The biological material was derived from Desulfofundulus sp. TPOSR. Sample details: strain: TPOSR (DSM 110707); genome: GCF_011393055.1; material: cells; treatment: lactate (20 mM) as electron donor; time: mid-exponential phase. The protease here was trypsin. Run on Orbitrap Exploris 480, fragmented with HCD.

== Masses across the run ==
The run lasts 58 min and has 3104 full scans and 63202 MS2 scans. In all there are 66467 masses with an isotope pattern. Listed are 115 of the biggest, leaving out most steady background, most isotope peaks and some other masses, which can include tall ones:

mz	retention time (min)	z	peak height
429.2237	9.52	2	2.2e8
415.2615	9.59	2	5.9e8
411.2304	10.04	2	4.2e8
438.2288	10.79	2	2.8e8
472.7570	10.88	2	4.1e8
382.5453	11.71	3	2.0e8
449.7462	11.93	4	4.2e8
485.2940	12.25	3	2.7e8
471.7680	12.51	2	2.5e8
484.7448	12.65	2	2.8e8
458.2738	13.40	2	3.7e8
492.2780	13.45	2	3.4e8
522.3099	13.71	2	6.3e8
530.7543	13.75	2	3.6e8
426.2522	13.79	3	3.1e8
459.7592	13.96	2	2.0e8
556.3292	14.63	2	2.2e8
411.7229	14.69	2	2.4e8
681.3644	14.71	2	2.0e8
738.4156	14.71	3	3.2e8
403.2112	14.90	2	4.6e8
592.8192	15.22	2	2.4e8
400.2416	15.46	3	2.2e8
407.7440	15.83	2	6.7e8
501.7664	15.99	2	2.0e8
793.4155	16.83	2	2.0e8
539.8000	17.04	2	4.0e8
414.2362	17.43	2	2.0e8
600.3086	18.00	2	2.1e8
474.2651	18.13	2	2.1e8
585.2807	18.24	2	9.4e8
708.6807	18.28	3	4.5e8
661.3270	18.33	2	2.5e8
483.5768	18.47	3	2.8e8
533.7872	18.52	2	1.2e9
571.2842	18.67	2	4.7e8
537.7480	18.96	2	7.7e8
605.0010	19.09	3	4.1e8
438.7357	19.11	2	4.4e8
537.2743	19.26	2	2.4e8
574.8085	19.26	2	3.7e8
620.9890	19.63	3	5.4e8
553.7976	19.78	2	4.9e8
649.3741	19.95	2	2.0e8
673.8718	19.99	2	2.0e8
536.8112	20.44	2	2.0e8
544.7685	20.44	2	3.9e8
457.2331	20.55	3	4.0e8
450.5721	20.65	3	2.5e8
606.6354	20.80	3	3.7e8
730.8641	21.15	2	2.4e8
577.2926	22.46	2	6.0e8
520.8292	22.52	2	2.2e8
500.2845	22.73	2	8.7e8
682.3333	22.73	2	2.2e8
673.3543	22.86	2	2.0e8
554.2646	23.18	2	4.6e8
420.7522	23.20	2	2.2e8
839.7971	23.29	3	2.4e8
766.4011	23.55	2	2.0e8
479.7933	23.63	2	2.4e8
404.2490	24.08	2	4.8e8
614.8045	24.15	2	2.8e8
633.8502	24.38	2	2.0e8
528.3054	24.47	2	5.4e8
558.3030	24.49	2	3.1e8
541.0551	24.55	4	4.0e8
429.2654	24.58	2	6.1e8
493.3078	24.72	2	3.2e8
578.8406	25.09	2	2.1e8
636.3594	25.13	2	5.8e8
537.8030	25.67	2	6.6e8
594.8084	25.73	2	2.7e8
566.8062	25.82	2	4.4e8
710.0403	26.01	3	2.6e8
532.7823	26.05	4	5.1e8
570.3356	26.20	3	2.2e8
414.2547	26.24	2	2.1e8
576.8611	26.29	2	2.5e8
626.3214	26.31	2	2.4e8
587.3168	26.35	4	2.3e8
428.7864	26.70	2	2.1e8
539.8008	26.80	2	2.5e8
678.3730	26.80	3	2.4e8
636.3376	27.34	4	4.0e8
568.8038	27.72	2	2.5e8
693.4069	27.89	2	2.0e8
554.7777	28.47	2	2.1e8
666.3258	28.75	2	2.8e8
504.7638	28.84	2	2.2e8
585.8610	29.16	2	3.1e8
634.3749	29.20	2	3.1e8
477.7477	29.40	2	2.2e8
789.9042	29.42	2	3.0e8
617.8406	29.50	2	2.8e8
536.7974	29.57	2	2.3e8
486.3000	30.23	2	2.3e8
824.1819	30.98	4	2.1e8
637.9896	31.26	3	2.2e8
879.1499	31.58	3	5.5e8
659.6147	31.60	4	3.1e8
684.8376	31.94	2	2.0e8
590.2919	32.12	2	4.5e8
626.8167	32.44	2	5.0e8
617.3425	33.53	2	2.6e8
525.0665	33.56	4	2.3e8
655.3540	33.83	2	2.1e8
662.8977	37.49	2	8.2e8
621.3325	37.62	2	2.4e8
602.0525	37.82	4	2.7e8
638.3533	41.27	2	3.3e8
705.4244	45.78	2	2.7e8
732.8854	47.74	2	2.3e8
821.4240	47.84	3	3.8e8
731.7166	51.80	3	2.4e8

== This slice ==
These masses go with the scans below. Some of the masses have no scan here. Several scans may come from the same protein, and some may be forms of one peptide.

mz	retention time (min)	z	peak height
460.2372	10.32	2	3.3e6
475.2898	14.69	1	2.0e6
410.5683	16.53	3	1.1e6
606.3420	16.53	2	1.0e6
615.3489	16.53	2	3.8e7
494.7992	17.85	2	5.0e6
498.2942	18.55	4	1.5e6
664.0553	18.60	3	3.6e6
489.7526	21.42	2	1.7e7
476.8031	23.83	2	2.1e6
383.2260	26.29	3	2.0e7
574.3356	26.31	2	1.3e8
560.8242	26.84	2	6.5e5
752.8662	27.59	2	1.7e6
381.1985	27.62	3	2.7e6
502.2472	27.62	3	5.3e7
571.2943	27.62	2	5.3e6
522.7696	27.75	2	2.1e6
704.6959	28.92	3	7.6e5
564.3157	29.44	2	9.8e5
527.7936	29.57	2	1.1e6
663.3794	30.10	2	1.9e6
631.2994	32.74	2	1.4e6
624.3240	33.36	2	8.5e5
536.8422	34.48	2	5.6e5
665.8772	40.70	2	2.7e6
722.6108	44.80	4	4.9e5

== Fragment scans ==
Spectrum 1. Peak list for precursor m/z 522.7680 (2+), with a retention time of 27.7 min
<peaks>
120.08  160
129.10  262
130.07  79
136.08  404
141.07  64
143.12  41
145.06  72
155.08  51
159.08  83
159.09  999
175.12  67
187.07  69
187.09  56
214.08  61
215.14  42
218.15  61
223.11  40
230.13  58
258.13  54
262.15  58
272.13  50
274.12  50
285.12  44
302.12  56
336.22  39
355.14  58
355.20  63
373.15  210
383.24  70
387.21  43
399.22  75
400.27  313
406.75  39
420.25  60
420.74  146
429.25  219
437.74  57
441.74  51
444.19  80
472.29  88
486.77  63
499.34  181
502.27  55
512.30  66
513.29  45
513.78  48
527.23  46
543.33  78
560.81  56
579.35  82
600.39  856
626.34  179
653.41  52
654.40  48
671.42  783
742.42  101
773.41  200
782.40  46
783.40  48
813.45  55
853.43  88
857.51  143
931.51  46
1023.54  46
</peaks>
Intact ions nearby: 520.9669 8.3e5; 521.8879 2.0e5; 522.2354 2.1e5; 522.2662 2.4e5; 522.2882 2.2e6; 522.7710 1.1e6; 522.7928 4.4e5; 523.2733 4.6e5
Interpretation: GDVFNLHSR (prob. 90%)
Fragment matches:
- 175.12: y1
- 262.15: y2
- 399.22: y3
- 512.30: y4
- 626.34: y5
- 773.41: y6
- 387.21: y6 2+
- 272.13: b3
- 145.06: a2
- 120.08: F immonium

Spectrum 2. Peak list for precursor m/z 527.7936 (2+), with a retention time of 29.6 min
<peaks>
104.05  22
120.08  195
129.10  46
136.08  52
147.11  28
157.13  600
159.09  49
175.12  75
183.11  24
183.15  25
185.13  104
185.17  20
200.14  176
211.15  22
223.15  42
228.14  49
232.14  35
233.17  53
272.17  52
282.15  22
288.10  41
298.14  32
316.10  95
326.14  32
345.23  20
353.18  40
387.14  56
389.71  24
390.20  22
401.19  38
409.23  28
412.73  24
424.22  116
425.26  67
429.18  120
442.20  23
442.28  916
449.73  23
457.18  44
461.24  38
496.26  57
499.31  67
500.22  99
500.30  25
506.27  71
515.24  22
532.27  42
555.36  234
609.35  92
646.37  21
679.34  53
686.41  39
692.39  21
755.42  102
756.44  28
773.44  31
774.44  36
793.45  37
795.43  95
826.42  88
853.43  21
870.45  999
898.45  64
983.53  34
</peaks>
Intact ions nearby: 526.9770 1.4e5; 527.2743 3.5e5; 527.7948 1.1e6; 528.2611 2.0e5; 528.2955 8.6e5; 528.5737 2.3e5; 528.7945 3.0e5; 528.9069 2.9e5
Interpretation: AID[Dehydrated]SMIPIGR (prob. 70%); alternatively AIDS[Dehydrated]MIPIGR (prob. 20%)
Too few site-determining ions to place the modification firmly.
Fragment matches under the best match:
- 175.12: y1
- 232.14: y2
- 345.23: y3
- 442.28: y4
- 555.36: y5
- 686.41: y6
- 773.44: y7
- 870.45: y8
- 185.13: b2
- 282.15: b3
- 500.22: b5
- 755.42: y7-H2O
- 853.43: y8-NH3
- 157.13: a2
- 183.15: IP-CO internal
- 211.15: IP internal
- 298.14: ID[Dehydrated]S internal
- 316.10: D[Dehydrated]SM internal
- 429.18: ID[Dehydrated]SM internal
- 104.05: M immonium

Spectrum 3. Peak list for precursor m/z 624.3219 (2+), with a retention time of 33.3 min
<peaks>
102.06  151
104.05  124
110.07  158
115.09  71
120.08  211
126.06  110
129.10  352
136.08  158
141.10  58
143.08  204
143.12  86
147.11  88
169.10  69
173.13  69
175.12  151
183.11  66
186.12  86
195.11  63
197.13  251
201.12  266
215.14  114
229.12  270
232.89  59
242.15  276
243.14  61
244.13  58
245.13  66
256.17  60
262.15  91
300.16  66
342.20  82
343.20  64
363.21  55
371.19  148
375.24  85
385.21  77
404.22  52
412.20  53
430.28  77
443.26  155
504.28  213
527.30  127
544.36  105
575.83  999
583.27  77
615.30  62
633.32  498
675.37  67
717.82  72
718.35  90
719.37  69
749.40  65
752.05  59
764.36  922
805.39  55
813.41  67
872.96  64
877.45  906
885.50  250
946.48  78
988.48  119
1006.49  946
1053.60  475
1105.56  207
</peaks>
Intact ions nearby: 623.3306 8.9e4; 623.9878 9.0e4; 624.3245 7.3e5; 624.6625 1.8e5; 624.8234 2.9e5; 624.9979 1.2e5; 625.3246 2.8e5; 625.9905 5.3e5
Interpretation: AAVELMEELSR (prob. 99%)
Fragment matches:
- 175.12: y1
- 262.15: y2
- 375.24: y3
- 504.28: y4
- 633.32: y5
- 764.36: y6
- 877.45: y7
- 1006.49: y8
- 1105.56: y9
- 143.08: b2
- 242.15: b3
- 371.19: b4
- 988.48: y8-H2O
- 115.09: a2
- 343.20: a4
- 173.13: LS-CO internal
- 183.11: LS-H2O internal
- 201.12: LS internal
- 215.14: EL-CO internal
- 229.12: VE internal
- 243.14: EL internal
- 300.16: AVE internal
- 342.20: VEL internal
- 102.06: E immonium
- 104.05: M immonium

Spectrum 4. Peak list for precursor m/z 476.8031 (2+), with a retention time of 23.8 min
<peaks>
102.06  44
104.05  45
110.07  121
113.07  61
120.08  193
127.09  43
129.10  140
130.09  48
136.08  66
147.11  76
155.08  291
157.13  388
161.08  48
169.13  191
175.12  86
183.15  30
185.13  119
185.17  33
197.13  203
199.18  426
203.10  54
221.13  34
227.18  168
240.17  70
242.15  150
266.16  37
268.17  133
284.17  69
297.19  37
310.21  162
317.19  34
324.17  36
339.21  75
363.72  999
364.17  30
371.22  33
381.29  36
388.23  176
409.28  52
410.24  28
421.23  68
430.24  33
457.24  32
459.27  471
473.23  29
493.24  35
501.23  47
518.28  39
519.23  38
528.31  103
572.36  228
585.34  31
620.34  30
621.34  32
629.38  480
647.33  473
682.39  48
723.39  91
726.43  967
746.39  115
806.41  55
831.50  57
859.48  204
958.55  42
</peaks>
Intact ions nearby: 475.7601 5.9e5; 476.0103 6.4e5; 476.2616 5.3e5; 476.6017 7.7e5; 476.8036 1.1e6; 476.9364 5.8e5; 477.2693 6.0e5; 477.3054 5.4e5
Interpretation: ILPGIAAAAR (prob. 99%)
Fragment matches:
- 175.12: y1
- 317.19: y3
- 388.23: y4
- 459.27: y5
- 572.36: y6
- 629.38: y7
- 726.43: y8
- 363.72: y8 2+
- 227.18: b2
- 199.18: a2
- 127.09: PG-CO internal
- 155.08: PG internal
- 268.17: LPG internal
- 339.21: PGIA internal
- 410.24: PGIAA internal
Likely interfering peptide: ALGMPVLVPEHHK, 3+, precursor 476.60. Ions: y1 147.11, b2 185.13, b3 242.15, y2 284.17, y3 421.23, y5 647.33, y6 746.39, y7 859.48, y8 958.55

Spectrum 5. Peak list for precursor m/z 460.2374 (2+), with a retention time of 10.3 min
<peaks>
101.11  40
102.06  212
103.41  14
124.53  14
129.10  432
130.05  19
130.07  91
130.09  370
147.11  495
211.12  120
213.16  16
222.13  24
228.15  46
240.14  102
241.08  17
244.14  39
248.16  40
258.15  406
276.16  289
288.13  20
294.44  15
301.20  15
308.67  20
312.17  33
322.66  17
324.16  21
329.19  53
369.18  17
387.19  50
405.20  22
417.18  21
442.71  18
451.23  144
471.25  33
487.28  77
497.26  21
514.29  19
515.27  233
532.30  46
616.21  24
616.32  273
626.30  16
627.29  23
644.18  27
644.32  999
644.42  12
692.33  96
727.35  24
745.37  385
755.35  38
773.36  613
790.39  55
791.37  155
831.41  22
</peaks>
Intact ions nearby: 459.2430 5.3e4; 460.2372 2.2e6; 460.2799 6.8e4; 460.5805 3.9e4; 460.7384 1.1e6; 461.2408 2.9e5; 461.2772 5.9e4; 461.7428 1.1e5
Interpretation: ARTWEEK (prob. 95%)
Fragment matches:
- 147.11: y1
- 276.16: y2
- 405.20: y3
- 692.33: y5
- 228.15: b2
- 329.19: b3
- 515.27: b4
- 644.32: b5
- 322.66: b5 2+
- 773.36: b6
- 387.19: b6 2+
- 129.10: y1-H2O
- 130.09: y1-NH3
- 258.15: y2-H2O
- 211.12: b2-NH3
- 312.17: b3-NH3
- 497.26: b4-H2O
- 627.29: b5-NH3
- 755.35: b6-H2O
- 301.20: a3
- 487.28: a4
- 616.32: a5
- 745.37: a6
- 451.23: parent-H2O 2+
- 288.13: TW internal
- 417.18: TWE internal
- 101.11: K immonium
- 102.06: E immonium

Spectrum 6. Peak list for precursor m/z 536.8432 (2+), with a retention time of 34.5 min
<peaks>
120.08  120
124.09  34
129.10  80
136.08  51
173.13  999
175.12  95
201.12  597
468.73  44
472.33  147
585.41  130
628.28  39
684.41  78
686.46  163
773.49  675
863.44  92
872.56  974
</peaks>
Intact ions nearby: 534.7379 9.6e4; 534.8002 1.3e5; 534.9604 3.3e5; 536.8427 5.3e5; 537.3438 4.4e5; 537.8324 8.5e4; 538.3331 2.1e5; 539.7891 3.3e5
Interpretation: TVVSTLALLR (prob. 99%)
Fragment matches:
- 175.12: y1
- 472.33: y4
- 585.41: y5
- 686.46: y6
- 773.49: y7
- 872.56: y8
- 201.12: b2
- 173.13: a2

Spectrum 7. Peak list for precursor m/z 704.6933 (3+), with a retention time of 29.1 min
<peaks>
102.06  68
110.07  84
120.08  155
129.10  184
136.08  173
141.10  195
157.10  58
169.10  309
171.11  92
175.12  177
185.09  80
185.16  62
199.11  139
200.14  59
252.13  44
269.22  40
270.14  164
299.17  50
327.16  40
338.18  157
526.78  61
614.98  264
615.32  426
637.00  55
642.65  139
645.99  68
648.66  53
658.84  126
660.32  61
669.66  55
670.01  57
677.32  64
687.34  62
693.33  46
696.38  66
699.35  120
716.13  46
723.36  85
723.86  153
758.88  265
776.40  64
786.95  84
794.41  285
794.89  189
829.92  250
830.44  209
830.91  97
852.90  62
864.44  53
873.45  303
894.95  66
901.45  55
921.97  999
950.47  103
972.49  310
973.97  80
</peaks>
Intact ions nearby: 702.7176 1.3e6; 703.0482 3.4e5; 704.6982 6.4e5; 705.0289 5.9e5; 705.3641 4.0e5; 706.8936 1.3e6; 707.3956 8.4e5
Interpretation: APTPSAAAEMVVPVREEMAR (prob. 90%)
Fragment matches:
- 175.12: y1
- 658.84: y11 2+
- 723.36: y12 2+
- 758.88: y13 2+
- 794.41: y14 2+
- 829.92: y15 2+
- 873.45: y16 2+
- 921.97: y17 2+
- 614.98: y17 3+
- 972.49: y18 2+
- 169.10: b2
- 270.14: b3
- 864.44: y16-H2O 2+
- 252.13: b3-H2O
- 141.10: a2
- 157.10: PS-CO internal
- 171.11: PT-CO internal
- 185.09: PS internal
- 199.11: PT internal
- 102.06: E immonium
- 615.32: y17 3+ isotope

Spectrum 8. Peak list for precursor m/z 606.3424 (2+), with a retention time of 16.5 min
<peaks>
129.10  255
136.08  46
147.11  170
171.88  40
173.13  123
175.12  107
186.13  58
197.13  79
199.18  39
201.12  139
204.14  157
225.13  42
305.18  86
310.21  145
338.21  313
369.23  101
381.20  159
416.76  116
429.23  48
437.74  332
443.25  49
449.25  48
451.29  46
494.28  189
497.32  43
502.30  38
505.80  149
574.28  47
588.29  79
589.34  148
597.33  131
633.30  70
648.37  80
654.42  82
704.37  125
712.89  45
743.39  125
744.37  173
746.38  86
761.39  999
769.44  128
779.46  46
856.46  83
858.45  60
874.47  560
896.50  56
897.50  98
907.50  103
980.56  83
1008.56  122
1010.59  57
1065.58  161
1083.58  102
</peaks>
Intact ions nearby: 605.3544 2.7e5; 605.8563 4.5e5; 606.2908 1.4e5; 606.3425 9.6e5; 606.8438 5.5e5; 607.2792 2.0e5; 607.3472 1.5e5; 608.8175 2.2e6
Interpretation: [Glu->pyro-Glu]-ELILGDRQTGK (prob. 75%)
Fragment matches:
- 147.11: y1
- 204.14: y2
- 305.18: y3
- 589.34: y5
- 704.37: y6
- 761.39: y7
- 381.20: y7 2+
- 874.47: y8
- 437.74: y8 2+
- 494.28: y9 2+
- 225.13: b2
- 338.21: b3
- 451.29: b4
- 907.50: b8
- 1008.56: b9
- 1065.58: b10
- 129.10: y1-H2O
- 186.13: y2-H2O
- 743.39: y7-H2O
- 744.37: y7-NH3
- 856.46: y8-H2O
- 429.23: y8-NH3 2+
- 197.13: a2
- 310.21: a3
- 597.33: parent-H2O 2+

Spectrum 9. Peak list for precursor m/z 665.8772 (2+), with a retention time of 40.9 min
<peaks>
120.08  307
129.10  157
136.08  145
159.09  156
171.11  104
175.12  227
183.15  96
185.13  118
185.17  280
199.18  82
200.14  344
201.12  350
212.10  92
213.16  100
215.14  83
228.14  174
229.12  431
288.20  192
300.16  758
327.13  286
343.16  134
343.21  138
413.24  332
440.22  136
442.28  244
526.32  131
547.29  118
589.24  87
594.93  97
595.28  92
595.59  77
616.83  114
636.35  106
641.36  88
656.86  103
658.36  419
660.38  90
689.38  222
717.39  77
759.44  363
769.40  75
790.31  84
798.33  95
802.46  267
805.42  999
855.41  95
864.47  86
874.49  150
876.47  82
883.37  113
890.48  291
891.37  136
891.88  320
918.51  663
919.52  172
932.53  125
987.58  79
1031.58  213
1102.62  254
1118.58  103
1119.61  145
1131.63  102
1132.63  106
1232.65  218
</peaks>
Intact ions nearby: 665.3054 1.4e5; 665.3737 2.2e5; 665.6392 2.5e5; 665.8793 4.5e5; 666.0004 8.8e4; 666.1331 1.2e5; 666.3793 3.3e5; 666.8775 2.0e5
Interpretation: DIALIFSEVPAR (prob. 99%)
Fragment matches:
- 175.12: y1
- 343.21: y3
- 442.28: y4
- 658.36: y6
- 805.42: y7
- 918.51: y8
- 1031.58: y9
- 229.12: b2
- 300.16: b3
- 413.24: b4
- 201.12: a2
- 185.13: IA internal
- 120.08: F immonium

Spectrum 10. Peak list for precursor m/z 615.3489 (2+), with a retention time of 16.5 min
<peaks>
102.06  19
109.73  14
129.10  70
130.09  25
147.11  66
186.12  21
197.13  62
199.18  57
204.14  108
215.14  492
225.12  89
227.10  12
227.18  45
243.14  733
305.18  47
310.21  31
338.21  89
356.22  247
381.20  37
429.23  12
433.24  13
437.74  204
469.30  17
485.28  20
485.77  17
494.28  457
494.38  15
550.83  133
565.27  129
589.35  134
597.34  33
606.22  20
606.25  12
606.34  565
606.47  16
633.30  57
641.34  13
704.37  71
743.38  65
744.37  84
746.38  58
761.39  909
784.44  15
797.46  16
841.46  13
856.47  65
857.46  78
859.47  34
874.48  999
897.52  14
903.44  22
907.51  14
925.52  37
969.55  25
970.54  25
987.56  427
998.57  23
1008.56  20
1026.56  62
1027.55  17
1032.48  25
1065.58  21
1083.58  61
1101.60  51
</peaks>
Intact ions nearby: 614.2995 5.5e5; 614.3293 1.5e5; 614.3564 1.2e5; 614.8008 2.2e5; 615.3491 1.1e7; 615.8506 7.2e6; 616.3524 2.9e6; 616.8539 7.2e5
Interpretation: ELILGDRQTGK (prob. 99%)
Fragment matches:
- 147.11: y1
- 204.14: y2
- 305.18: y3
- 433.24: y4
- 589.35: y5
- 704.37: y6
- 761.39: y7
- 381.20: y7 2+
- 874.48: y8
- 437.74: y8 2+
- 987.56: y9
- 494.28: y9 2+
- 550.83: y10 2+
- 243.14: b2
- 356.22: b3
- 469.30: b4
- 797.46: b7
- 925.52: b8
- 1026.56: b9
- 1083.58: b10
- 129.10: y1-H2O
- 130.09: y1-NH3
- 186.12: y2-H2O
- 743.38: y7-H2O
- 744.37: y7-NH3
- 856.47: y8-H2O
- 857.46: y8-NH3
- 429.23: y8-NH3 2+
- 969.55: y9-H2O
- 970.54: y9-NH3
- 485.28: y9-H2O 2+
- 485.77: y9-NH3 2+
- 225.12: b2-H2O
- 338.21: b3-H2O
- 907.51: b8-H2O
- 1008.56: b9-H2O
- 1065.58: b10-H2O
- 102.06: a1
- 215.14: a2
- 897.52: a8
- 998.57: a9
- 606.34: parent-H2O 2+
- 199.18: LI-CO internal
- 227.18: LI internal

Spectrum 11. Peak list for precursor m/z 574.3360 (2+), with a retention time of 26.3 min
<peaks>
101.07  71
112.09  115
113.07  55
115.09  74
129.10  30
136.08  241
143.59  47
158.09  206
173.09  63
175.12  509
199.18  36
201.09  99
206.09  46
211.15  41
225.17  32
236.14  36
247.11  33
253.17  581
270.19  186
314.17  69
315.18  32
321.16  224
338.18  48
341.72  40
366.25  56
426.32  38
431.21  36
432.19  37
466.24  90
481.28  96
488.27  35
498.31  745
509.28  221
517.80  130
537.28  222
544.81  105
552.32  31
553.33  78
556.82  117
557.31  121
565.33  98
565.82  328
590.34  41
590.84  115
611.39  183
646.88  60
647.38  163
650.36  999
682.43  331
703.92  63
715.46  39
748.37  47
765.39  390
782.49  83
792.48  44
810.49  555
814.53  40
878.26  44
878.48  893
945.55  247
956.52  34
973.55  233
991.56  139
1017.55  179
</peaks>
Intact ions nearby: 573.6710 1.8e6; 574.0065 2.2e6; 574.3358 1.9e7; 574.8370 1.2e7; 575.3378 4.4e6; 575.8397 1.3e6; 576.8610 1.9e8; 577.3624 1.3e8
Interpretation: LRLDLAQYR (prob. 99%)
Fragment matches:
- 175.12: y1
- 338.18: y2
- 466.24: y3
- 537.28: y4
- 650.36: y5
- 765.39: y6
- 878.48: y7
- 517.80: y8 2+
- 270.19: b2
- 498.31: b4
- 611.39: b5
- 682.43: b6
- 341.72: b6 2+
- 810.49: b7
- 973.55: b8
- 158.09: y1-NH3
- 321.16: y2-NH3
- 748.37: y6-NH3
- 1017.55: y8-NH3
- 509.28: y8-NH3 2+
- 253.17: b2-NH3
- 366.25: b3-NH3
- 481.28: b4-NH3
- 792.48: b7-H2O
- 956.52: b8-NH3
- 782.49: a7
- 945.55: a8
- 565.33: parent-H2O 2+
- 565.82: parent-NH3 2+
- 101.07: Q immonium
- 112.09: R-NH3 immonium
- 136.08: Y immonium

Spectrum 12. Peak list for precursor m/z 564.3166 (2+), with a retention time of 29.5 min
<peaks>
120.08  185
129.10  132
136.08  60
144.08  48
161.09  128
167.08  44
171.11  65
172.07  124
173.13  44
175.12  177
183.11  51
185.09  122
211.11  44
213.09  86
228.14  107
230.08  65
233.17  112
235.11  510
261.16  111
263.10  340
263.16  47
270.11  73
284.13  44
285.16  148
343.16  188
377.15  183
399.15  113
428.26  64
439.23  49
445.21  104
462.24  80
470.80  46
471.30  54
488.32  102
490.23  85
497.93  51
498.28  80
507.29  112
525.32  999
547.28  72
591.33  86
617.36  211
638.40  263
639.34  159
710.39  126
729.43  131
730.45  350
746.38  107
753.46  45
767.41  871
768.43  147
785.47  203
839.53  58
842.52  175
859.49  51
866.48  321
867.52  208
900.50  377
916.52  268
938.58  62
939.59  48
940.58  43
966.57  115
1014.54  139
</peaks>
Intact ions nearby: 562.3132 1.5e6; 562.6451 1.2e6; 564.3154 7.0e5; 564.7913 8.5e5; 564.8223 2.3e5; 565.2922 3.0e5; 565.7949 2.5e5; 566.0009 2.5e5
Interpretation: INDFLPPGVR (prob. 99%)
Fragment matches:
- 175.12: y1
- 428.26: y4
- 525.32: y5
- 263.16: y5 2+
- 638.40: y6
- 785.47: y7
- 900.50: y8
- 1014.54: y9
- 228.14: b2
- 343.16: b3
- 490.23: b4
- 211.11: b2-NH3
- 462.24: a4
- 377.15: NDF internal
- 120.08: F immonium

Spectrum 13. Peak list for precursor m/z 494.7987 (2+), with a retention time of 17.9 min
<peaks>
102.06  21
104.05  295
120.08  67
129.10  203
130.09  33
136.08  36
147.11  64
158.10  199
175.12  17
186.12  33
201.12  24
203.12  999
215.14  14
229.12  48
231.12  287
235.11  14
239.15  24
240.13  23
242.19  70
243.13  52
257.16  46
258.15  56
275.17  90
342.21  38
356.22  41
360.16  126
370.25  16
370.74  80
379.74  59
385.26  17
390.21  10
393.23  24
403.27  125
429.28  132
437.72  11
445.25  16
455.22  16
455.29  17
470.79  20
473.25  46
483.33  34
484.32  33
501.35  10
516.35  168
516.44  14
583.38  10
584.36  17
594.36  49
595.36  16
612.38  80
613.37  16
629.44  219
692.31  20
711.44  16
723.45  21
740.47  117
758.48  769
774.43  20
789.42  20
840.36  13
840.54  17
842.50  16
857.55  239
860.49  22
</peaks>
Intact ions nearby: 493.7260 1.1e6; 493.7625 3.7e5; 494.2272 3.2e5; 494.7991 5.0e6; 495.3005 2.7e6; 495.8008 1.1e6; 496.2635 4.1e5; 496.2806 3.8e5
Interpretation: MVELLKQK (prob. 99%)
Fragment matches:
- 147.11: y1
- 275.17: y2
- 403.27: y3
- 516.35: y4
- 629.44: y5
- 758.48: y6
- 379.74: y6 2+
- 857.55: y7
- 429.28: y7 2+
- 231.12: b2
- 360.16: b3
- 473.25: b4
- 129.10: y1-H2O
- 130.09: y1-NH3
- 257.16: y2-H2O
- 258.15: y2-NH3
- 385.26: y3-H2O
- 740.47: y6-H2O
- 370.74: y6-H2O 2+
- 203.12: a2
- 445.25: a4
- 201.12: VE-CO internal
- 215.14: EL-CO internal
- 229.12: VE internal
- 242.19: LK internal
- 243.13: EL internal
- 342.21: VEL internal
- 356.22: ELL internal
- 370.25: LKQ internal
- 483.33: LLKQ internal
- 484.32: ELLK internal
- 102.06: E immonium
- 104.05: M immonium

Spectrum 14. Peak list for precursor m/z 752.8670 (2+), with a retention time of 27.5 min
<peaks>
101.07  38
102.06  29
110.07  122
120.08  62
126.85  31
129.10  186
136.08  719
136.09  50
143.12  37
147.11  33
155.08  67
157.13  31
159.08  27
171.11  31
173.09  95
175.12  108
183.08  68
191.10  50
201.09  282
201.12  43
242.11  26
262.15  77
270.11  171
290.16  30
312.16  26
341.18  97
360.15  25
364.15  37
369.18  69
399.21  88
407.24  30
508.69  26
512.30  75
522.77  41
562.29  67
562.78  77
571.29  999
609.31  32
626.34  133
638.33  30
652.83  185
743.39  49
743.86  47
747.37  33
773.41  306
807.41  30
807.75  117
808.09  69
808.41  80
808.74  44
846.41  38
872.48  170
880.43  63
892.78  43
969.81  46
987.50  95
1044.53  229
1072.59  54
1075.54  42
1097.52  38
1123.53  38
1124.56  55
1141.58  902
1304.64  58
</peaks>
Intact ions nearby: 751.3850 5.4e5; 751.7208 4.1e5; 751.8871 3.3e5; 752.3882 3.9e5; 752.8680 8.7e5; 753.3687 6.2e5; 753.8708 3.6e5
Relative to scan 1, the neutral mass is about 460.20 Da heavier. Recurring here: scan 1's y1, y2, y3, y4, y5 and y6.
Interpretation: EAYPGDVFNLHSR (prob. 99%)
Fragment matches:
- 175.12: y1
- 262.15: y2
- 399.21: y3
- 512.30: y4
- 626.34: y5
- 773.41: y6
- 872.48: y7
- 987.50: y8
- 1044.53: y9
- 522.77: y9 2+
- 1141.58: y10
- 571.29: y10 2+
- 1304.64: y11
- 652.83: y11 2+
- 201.09: b2
- 364.15: b3
- 609.31: y5-NH3
- 1124.56: y10-NH3
- 562.29: y10-H2O 2+
- 562.78: y10-NH3 2+
- 183.08: b2-H2O
- 102.06: a1
- 173.09: a2
- 743.86: parent-H2O 2+
- 155.08: PG internal
- 270.11: PGD internal
- 369.18: PGDV internal
- 110.07: H immonium
- 120.08: F immonium
- 136.08: Y immonium

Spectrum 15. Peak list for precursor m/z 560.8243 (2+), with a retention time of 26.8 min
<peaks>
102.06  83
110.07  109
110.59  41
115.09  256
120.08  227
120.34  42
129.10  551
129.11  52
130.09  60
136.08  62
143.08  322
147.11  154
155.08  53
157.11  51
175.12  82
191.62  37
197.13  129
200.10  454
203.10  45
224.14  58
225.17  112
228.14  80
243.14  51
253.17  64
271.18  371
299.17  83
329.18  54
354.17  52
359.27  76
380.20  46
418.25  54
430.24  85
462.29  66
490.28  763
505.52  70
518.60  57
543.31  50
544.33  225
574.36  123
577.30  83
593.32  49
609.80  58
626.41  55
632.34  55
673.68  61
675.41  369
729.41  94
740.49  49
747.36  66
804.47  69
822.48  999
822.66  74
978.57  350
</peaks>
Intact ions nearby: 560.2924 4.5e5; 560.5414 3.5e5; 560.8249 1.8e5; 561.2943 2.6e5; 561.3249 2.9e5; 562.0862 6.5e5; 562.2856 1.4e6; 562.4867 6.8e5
Interpretation: AAGVFTTNLVK (prob. 99%)
Fragment matches:
- 147.11: y1
- 359.27: y3
- 574.36: y5
- 675.41: y6
- 822.48: y7
- 978.57: y9
- 143.08: b2
- 200.10: b3
- 299.17: b4
- 129.10: y1-H2O
- 130.09: y1-NH3
- 804.47: y7-H2O
- 115.09: a2
- 271.18: a4
- 203.10: TT internal
- 228.14: NL internal
- 329.18: TNL internal
- 430.24: TTNL internal
- 120.08: F immonium

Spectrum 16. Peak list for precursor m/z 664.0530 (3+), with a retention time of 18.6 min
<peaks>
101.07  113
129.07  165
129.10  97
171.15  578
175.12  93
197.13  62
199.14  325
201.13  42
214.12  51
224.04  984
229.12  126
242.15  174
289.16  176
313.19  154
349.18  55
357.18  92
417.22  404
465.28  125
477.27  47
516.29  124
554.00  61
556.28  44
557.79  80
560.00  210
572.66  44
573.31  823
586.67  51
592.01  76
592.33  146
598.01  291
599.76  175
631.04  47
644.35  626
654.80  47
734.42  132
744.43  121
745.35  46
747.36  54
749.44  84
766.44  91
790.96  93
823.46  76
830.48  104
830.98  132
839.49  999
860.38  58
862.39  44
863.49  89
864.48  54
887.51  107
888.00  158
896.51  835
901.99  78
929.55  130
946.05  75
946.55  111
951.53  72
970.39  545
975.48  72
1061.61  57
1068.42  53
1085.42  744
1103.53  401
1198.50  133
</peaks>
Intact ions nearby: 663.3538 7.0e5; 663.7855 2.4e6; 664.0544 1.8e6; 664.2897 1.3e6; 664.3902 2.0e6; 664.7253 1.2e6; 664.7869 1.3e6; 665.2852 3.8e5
Interpretation: VVNPLGRPLDGKGPIKSDK (prob. 90%)
Fragment matches:
- 349.18: y3
- 477.27: y4
- 744.43: y7
- 929.55: y9
- 465.28: y9 2+
- 734.42: y14 2+
- 790.96: y15 2+
- 839.49: y16 2+
- 560.00: y16 3+
- 896.51: y17 2+
- 598.01: y17 3+
- 946.05: y18 2+
- 631.04: y18 3+
- 199.14: b2
- 313.19: b3
- 1061.61: b10
- 129.10: y1-H2O
- 830.48: y16-H2O 2+
- 830.98: y16-NH3 2+
- 887.51: y17-H2O 2+
- 888.00: y17-NH3 2+
- 171.15: a2
- 946.55: y18 2+ isotope

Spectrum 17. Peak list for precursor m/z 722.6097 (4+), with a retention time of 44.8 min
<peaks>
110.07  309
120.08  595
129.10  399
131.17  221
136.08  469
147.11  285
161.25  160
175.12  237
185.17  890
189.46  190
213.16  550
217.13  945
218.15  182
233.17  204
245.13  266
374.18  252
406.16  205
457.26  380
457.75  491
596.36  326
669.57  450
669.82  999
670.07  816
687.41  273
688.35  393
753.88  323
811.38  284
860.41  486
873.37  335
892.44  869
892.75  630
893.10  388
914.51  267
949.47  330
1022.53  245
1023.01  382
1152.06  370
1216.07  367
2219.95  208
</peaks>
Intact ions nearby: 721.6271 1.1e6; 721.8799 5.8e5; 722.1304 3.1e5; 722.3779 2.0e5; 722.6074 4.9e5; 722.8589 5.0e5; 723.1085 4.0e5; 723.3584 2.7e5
Interpretation: VLPFEEEFLNYMHTSHPEVGEAIAK (prob. 90%)
Fragment matches:
- 147.11: y1
- 218.15: y2
- 687.41: y7
- 457.26: y9 2+
- 688.35: y13 2+
- 753.88: y14 2+
- 892.44: y16 2+
- 1022.53: y18 2+
- 1216.07: y21 2+
- 669.57: y23 4+
- 213.16: b2
- 129.10: y1-H2O
- 185.17: a2
- 374.18: PFE internal
- 110.07: H immonium
- 120.08: F immonium
- 136.08: Y immonium
- 669.82: y23 4+ isotope
- 670.07: y23 4+ 2nd isotope

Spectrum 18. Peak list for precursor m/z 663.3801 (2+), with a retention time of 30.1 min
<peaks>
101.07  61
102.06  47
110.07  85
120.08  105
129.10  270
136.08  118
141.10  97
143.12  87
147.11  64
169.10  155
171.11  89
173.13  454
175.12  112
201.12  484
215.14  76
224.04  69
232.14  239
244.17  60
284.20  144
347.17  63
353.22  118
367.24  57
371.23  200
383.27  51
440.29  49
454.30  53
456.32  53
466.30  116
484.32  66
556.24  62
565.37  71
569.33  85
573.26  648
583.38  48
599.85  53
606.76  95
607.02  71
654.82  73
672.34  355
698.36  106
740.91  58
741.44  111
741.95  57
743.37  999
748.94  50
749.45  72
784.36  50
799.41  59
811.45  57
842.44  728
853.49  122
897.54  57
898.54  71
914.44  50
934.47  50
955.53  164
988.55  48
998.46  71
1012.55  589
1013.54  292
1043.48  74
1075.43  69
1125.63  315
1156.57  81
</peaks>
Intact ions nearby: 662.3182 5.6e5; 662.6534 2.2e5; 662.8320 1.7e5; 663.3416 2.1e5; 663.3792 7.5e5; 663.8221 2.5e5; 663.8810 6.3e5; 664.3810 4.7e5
Interpretation: TVIGLVAVPEDGR (prob. 99%)
Fragment matches:
- 175.12: y1
- 232.14: y2
- 347.17: y3
- 573.26: y5
- 672.34: y6
- 743.37: y7
- 842.44: y8
- 955.53: y9
- 1012.55: y10
- 1125.63: y11
- 201.12: b2
- 371.23: b4
- 484.32: b5
- 583.38: b6
- 556.24: y5-NH3
- 353.22: b4-H2O
- 466.30: b5-H2O
- 565.37: b6-H2O
- 173.13: a2
- 456.32: a5
- 143.12: IG-CO internal
- 171.11: IG internal
- 284.20: IGL internal
- 367.24: VAVP internal
- 383.27: VIGL internal
- 102.06: E immonium

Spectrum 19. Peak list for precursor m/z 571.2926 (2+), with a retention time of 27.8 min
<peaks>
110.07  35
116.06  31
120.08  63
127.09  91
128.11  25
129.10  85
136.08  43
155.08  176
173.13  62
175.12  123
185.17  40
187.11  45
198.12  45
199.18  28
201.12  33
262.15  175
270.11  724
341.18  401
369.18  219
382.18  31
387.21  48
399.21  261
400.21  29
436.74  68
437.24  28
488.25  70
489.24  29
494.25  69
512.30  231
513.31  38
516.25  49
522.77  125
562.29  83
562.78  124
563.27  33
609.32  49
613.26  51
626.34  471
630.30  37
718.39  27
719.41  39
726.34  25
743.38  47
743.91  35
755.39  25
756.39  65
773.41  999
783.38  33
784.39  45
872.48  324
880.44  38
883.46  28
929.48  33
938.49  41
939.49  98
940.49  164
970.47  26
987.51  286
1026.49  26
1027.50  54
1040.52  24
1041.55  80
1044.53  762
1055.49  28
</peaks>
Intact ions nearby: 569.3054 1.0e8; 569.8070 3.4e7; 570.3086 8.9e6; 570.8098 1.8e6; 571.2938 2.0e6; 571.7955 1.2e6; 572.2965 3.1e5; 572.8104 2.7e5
Relative to scan 1, the neutral mass is about 97.05 Da heavier. Shared peaks include scan 1's y1, y2, y3, y4, y5, y6 and y6 2+. Shifted by that mass: scan 1's b3 to 369.18 (b4 here).
Interpretation: PGDVFNLHSR (prob. 99%)
Fragment matches:
- 175.12: y1
- 262.15: y2
- 399.21: y3
- 512.30: y4
- 626.34: y5
- 773.41: y6
- 387.21: y6 2+
- 872.48: y7
- 436.74: y7 2+
- 987.51: y8
- 494.25: y8 2+
- 1044.53: y9
- 522.77: y9 2+
- 155.08: b2
- 270.11: b3
- 369.18: b4
- 516.25: b5
- 743.38: b7
- 880.44: b8
- 382.18: y3-NH3
- 609.32: y5-NH3
- 756.39: y6-NH3
- 1027.50: y9-NH3
- 613.26: b6-NH3
- 726.34: b7-NH3
- 127.09: a2
- 341.18: a4
- 488.25: a5
- 562.29: parent-H2O 2+
- 562.78: parent-NH3 2+
- 110.07: H immonium
- 120.08: F immonium

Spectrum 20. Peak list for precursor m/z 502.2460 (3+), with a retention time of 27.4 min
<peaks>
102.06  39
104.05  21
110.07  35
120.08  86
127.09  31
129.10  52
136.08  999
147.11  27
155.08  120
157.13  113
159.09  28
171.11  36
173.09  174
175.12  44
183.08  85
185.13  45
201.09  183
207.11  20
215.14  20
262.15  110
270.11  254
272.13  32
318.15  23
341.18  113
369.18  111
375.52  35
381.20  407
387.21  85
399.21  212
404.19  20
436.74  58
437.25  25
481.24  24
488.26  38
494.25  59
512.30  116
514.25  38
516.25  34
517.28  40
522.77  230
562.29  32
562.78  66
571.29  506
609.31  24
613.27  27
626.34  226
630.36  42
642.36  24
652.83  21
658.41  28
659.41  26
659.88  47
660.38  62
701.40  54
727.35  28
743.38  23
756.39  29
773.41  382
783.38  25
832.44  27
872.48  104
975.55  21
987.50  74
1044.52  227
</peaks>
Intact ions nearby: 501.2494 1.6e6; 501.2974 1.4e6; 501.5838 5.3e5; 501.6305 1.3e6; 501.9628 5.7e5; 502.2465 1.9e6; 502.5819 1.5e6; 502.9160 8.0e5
Same neutral mass as scan 14, in a different charge state and at about the same time. The peaks in common include that scan's y5, y6, y7, y8, y9, y9 2+, y10 2+ and y11 2+.
Interpretation: EAYPGDVFNLHSR (prob. 99%)
Fragment matches:
- 175.12: y1
- 262.15: y2
- 399.21: y3
- 512.30: y4
- 626.34: y5
- 773.41: y6
- 387.21: y6 2+
- 872.48: y7
- 436.74: y7 2+
- 987.50: y8
- 494.25: y8 2+
- 1044.52: y9
- 522.77: y9 2+
- 571.29: y10 2+
- 652.83: y11 2+
- 201.09: b2
- 381.20: y3-H2O
- 609.31: y5-NH3
- 756.39: y6-NH3
- 514.25: y9-NH3 2+
- 562.29: y10-H2O 2+
- 562.78: y10-NH3 2+
- 183.08: b2-H2O
- 102.06: a1
- 173.09: a2
- 127.09: PG-CO internal
- 155.08: PG internal
- 270.11: PGD internal
- 272.13: GDV internal
- 318.15: YPG internal
- 369.18: PGDV internal
- 516.25: PGDVF internal
- 110.07: H immonium
- 120.08: F immonium
- 136.08: Y immonium

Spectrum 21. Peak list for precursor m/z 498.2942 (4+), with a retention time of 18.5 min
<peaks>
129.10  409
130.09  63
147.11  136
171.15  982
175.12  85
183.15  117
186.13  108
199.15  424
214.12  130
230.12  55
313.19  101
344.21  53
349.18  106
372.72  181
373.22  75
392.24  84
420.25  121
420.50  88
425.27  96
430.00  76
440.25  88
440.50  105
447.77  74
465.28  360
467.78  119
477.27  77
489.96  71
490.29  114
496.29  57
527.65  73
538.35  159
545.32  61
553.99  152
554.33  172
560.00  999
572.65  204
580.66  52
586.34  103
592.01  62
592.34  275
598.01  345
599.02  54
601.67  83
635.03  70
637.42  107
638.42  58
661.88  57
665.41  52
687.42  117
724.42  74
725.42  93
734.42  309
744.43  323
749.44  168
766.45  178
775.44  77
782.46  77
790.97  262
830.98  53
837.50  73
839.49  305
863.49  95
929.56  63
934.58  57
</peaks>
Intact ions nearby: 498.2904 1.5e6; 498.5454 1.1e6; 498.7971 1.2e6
Same neutral mass as scan 16, at another charge and at about the same time. Recurring here: that scan's y7, y9, y9 2+, y14 2+, y15 2+, y16 2+, y16 3+ and y17 3+.
Interpretation: VVNPLGRPLDGKGPIKSDK (prob. 99%)
Fragment matches:
- 147.11: y1
- 349.18: y3
- 477.27: y4
- 687.42: y6
- 344.21: y6 2+
- 744.43: y7
- 372.72: y7 2+
- 929.56: y9
- 465.28: y9 2+
- 734.42: y14 2+
- 489.96: y14 3+
- 790.97: y15 2+
- 527.65: y15 3+
- 839.49: y16 2+
- 560.00: y16 3+
- 420.25: y16 4+
- 598.01: y17 3+
- 199.15: b2
- 313.19: b3
- 129.10: y1-H2O
- 130.09: y1-NH3
- 725.42: y14-H2O 2+
- 782.46: y15-NH3 2+
- 830.98: y16-NH3 2+
- 392.24: b4-H2O
- 171.15: a2
- 186.13: GK internal
- 214.12: VN internal
- 420.50: y16 4+ isotope
- 490.29: y14 3+ isotope

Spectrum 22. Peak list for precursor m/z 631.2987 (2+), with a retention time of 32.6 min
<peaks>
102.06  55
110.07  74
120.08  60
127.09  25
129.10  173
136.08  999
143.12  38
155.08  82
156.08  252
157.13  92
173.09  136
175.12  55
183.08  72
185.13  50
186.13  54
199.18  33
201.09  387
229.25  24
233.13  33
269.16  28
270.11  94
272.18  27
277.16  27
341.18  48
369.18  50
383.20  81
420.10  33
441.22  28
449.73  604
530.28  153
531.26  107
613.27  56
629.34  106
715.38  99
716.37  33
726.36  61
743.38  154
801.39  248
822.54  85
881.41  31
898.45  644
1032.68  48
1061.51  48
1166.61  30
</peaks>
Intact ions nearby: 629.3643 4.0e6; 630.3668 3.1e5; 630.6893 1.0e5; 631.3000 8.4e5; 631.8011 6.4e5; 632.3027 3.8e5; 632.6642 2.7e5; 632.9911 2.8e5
Compared with scan 20, the neutral mass is about 243.13 Da lighter. Shared peaks include that scan's b2. Moved by the same mass: that scan's y3 to 156.08 (y1 here), y4 to 269.16 (y2 here), y5 to 383.20 (y3 here), y6 to 530.28 (y4 here), y7 to 629.34 (y5 here).
Interpretation: EAYPGDVFNLH (prob. 99%)
Fragment matches:
- 156.08: y1
- 269.16: y2
- 383.20: y3
- 530.28: y4
- 629.34: y5
- 801.39: y7
- 898.45: y8
- 449.73: y8 2+
- 1061.51: y9
- 531.26: y9 2+
- 201.09: b2
- 726.36: y6-H2O
- 881.41: y8-NH3
- 441.22: y8-NH3 2+
- 183.08: b2-H2O
- 102.06: a1
- 173.09: a2
- 127.09: PG-CO internal
- 155.08: PG internal
- 270.11: PGD internal
- 369.18: PGDV internal
- 110.07: H immonium
- 120.08: F immonium
- 136.08: Y immonium

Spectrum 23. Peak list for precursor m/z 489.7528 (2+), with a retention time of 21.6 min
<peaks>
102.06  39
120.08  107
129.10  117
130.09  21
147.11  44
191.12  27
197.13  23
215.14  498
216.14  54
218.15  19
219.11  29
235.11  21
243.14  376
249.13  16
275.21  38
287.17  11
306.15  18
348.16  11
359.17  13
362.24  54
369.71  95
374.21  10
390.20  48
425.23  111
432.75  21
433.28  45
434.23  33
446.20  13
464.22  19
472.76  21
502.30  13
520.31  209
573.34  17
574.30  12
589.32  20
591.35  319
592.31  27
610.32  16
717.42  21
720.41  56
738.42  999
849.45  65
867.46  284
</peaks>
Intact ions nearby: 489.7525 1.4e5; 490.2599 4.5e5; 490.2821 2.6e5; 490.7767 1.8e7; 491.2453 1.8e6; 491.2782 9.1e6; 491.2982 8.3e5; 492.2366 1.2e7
Interpretation: not identified

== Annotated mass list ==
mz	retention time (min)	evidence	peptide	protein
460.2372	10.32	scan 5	ARTWEEK	argJ
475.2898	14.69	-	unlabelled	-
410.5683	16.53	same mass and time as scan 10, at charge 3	ELILGDRQTGK	atpA
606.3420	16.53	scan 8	[Glu->pyro-Glu]-ELILGDRQTGK (uncertain)	atpA, if the peptide is right
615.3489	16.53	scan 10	ELILGDRQTGK	atpA
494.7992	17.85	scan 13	MVELLKQK	atpA
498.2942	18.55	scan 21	VVNPLGRPLDGKGPIKSDK	atpA
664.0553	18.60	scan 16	VVNPLGRPLDGKGPIKSDK	atpA
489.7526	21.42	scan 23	unlabelled	-
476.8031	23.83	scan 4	ILPGIAAAAR	argJ
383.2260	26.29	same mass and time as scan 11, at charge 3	LRLDLAQYR	atpA
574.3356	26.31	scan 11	LRLDLAQYR	atpA
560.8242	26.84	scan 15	AAGVFTTNLVK	argJ
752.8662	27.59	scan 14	EAYPGDVFNLHSR	atpA
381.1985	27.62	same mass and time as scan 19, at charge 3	PGDVFNLHSR	atpA
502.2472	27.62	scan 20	EAYPGDVFNLHSR	atpA
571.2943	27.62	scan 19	PGDVFNLHSR	atpA
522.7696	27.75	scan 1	GDVFNLHSR	atpA
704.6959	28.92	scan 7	APTPSAAAEMVVPVREEMAR	xseA
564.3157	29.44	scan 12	INDFLPPGVR	ATP-dependent DNA helicase RecG (A0A1M6KG89)
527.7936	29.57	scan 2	AID[Dehydrated]SMIPIGR (site uncertain)	atpA
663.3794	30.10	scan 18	TVIGLVAVPEDGR	Cell division protein FtsA (A0A1M6AJ47)
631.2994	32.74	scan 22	EAYPGDVFNLH	atpA
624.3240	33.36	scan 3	AAVELMEELSR	ATP-dependent DNA helicase RecG (A0A1M6KG89)
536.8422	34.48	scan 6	TVVSTLALLR	ATP-dependent DNA helicase RecG (A0A1M6KG89)
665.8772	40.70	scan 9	DIALIFSEVPAR	argJ
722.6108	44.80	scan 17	VLPFEEEFLNYMHTSHPEVGEAIAK	atpA

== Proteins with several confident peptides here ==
- Scans 1, 2, 10, 11, 13, 14, 16, 17, 19, 20, 21 and 22: 10 peptides of ATP synthase subunit alpha (atpA, A0A1M6HP06, Desulfofundulus thermosubterraneus). These scans cover residues 111-129, 156-165, 169-179, 288-300, 386-394, 420-427 and 457-481 of its 509 residues. Scan 8 may belong here too.
- Scans 3, 6 and 12: 3 peptides of ATP-dependent DNA helicase RecG (SAMN02745219_02875, A0A1M6KG89, Desulfofundulus thermosubterraneus). These scans cover residues 177-186, 297-306 and 492-502 of its 690 residues.
- Scans 4, 5, 9 and 15: 4 peptides of Arginine biosynthesis bifunctional protein ArgJ (argJ, A0A1M6J1Z7, Desulfofundulus thermosubterraneus). These scans cover residues 2-8, 34-56 and 129-138 of its 404 residues.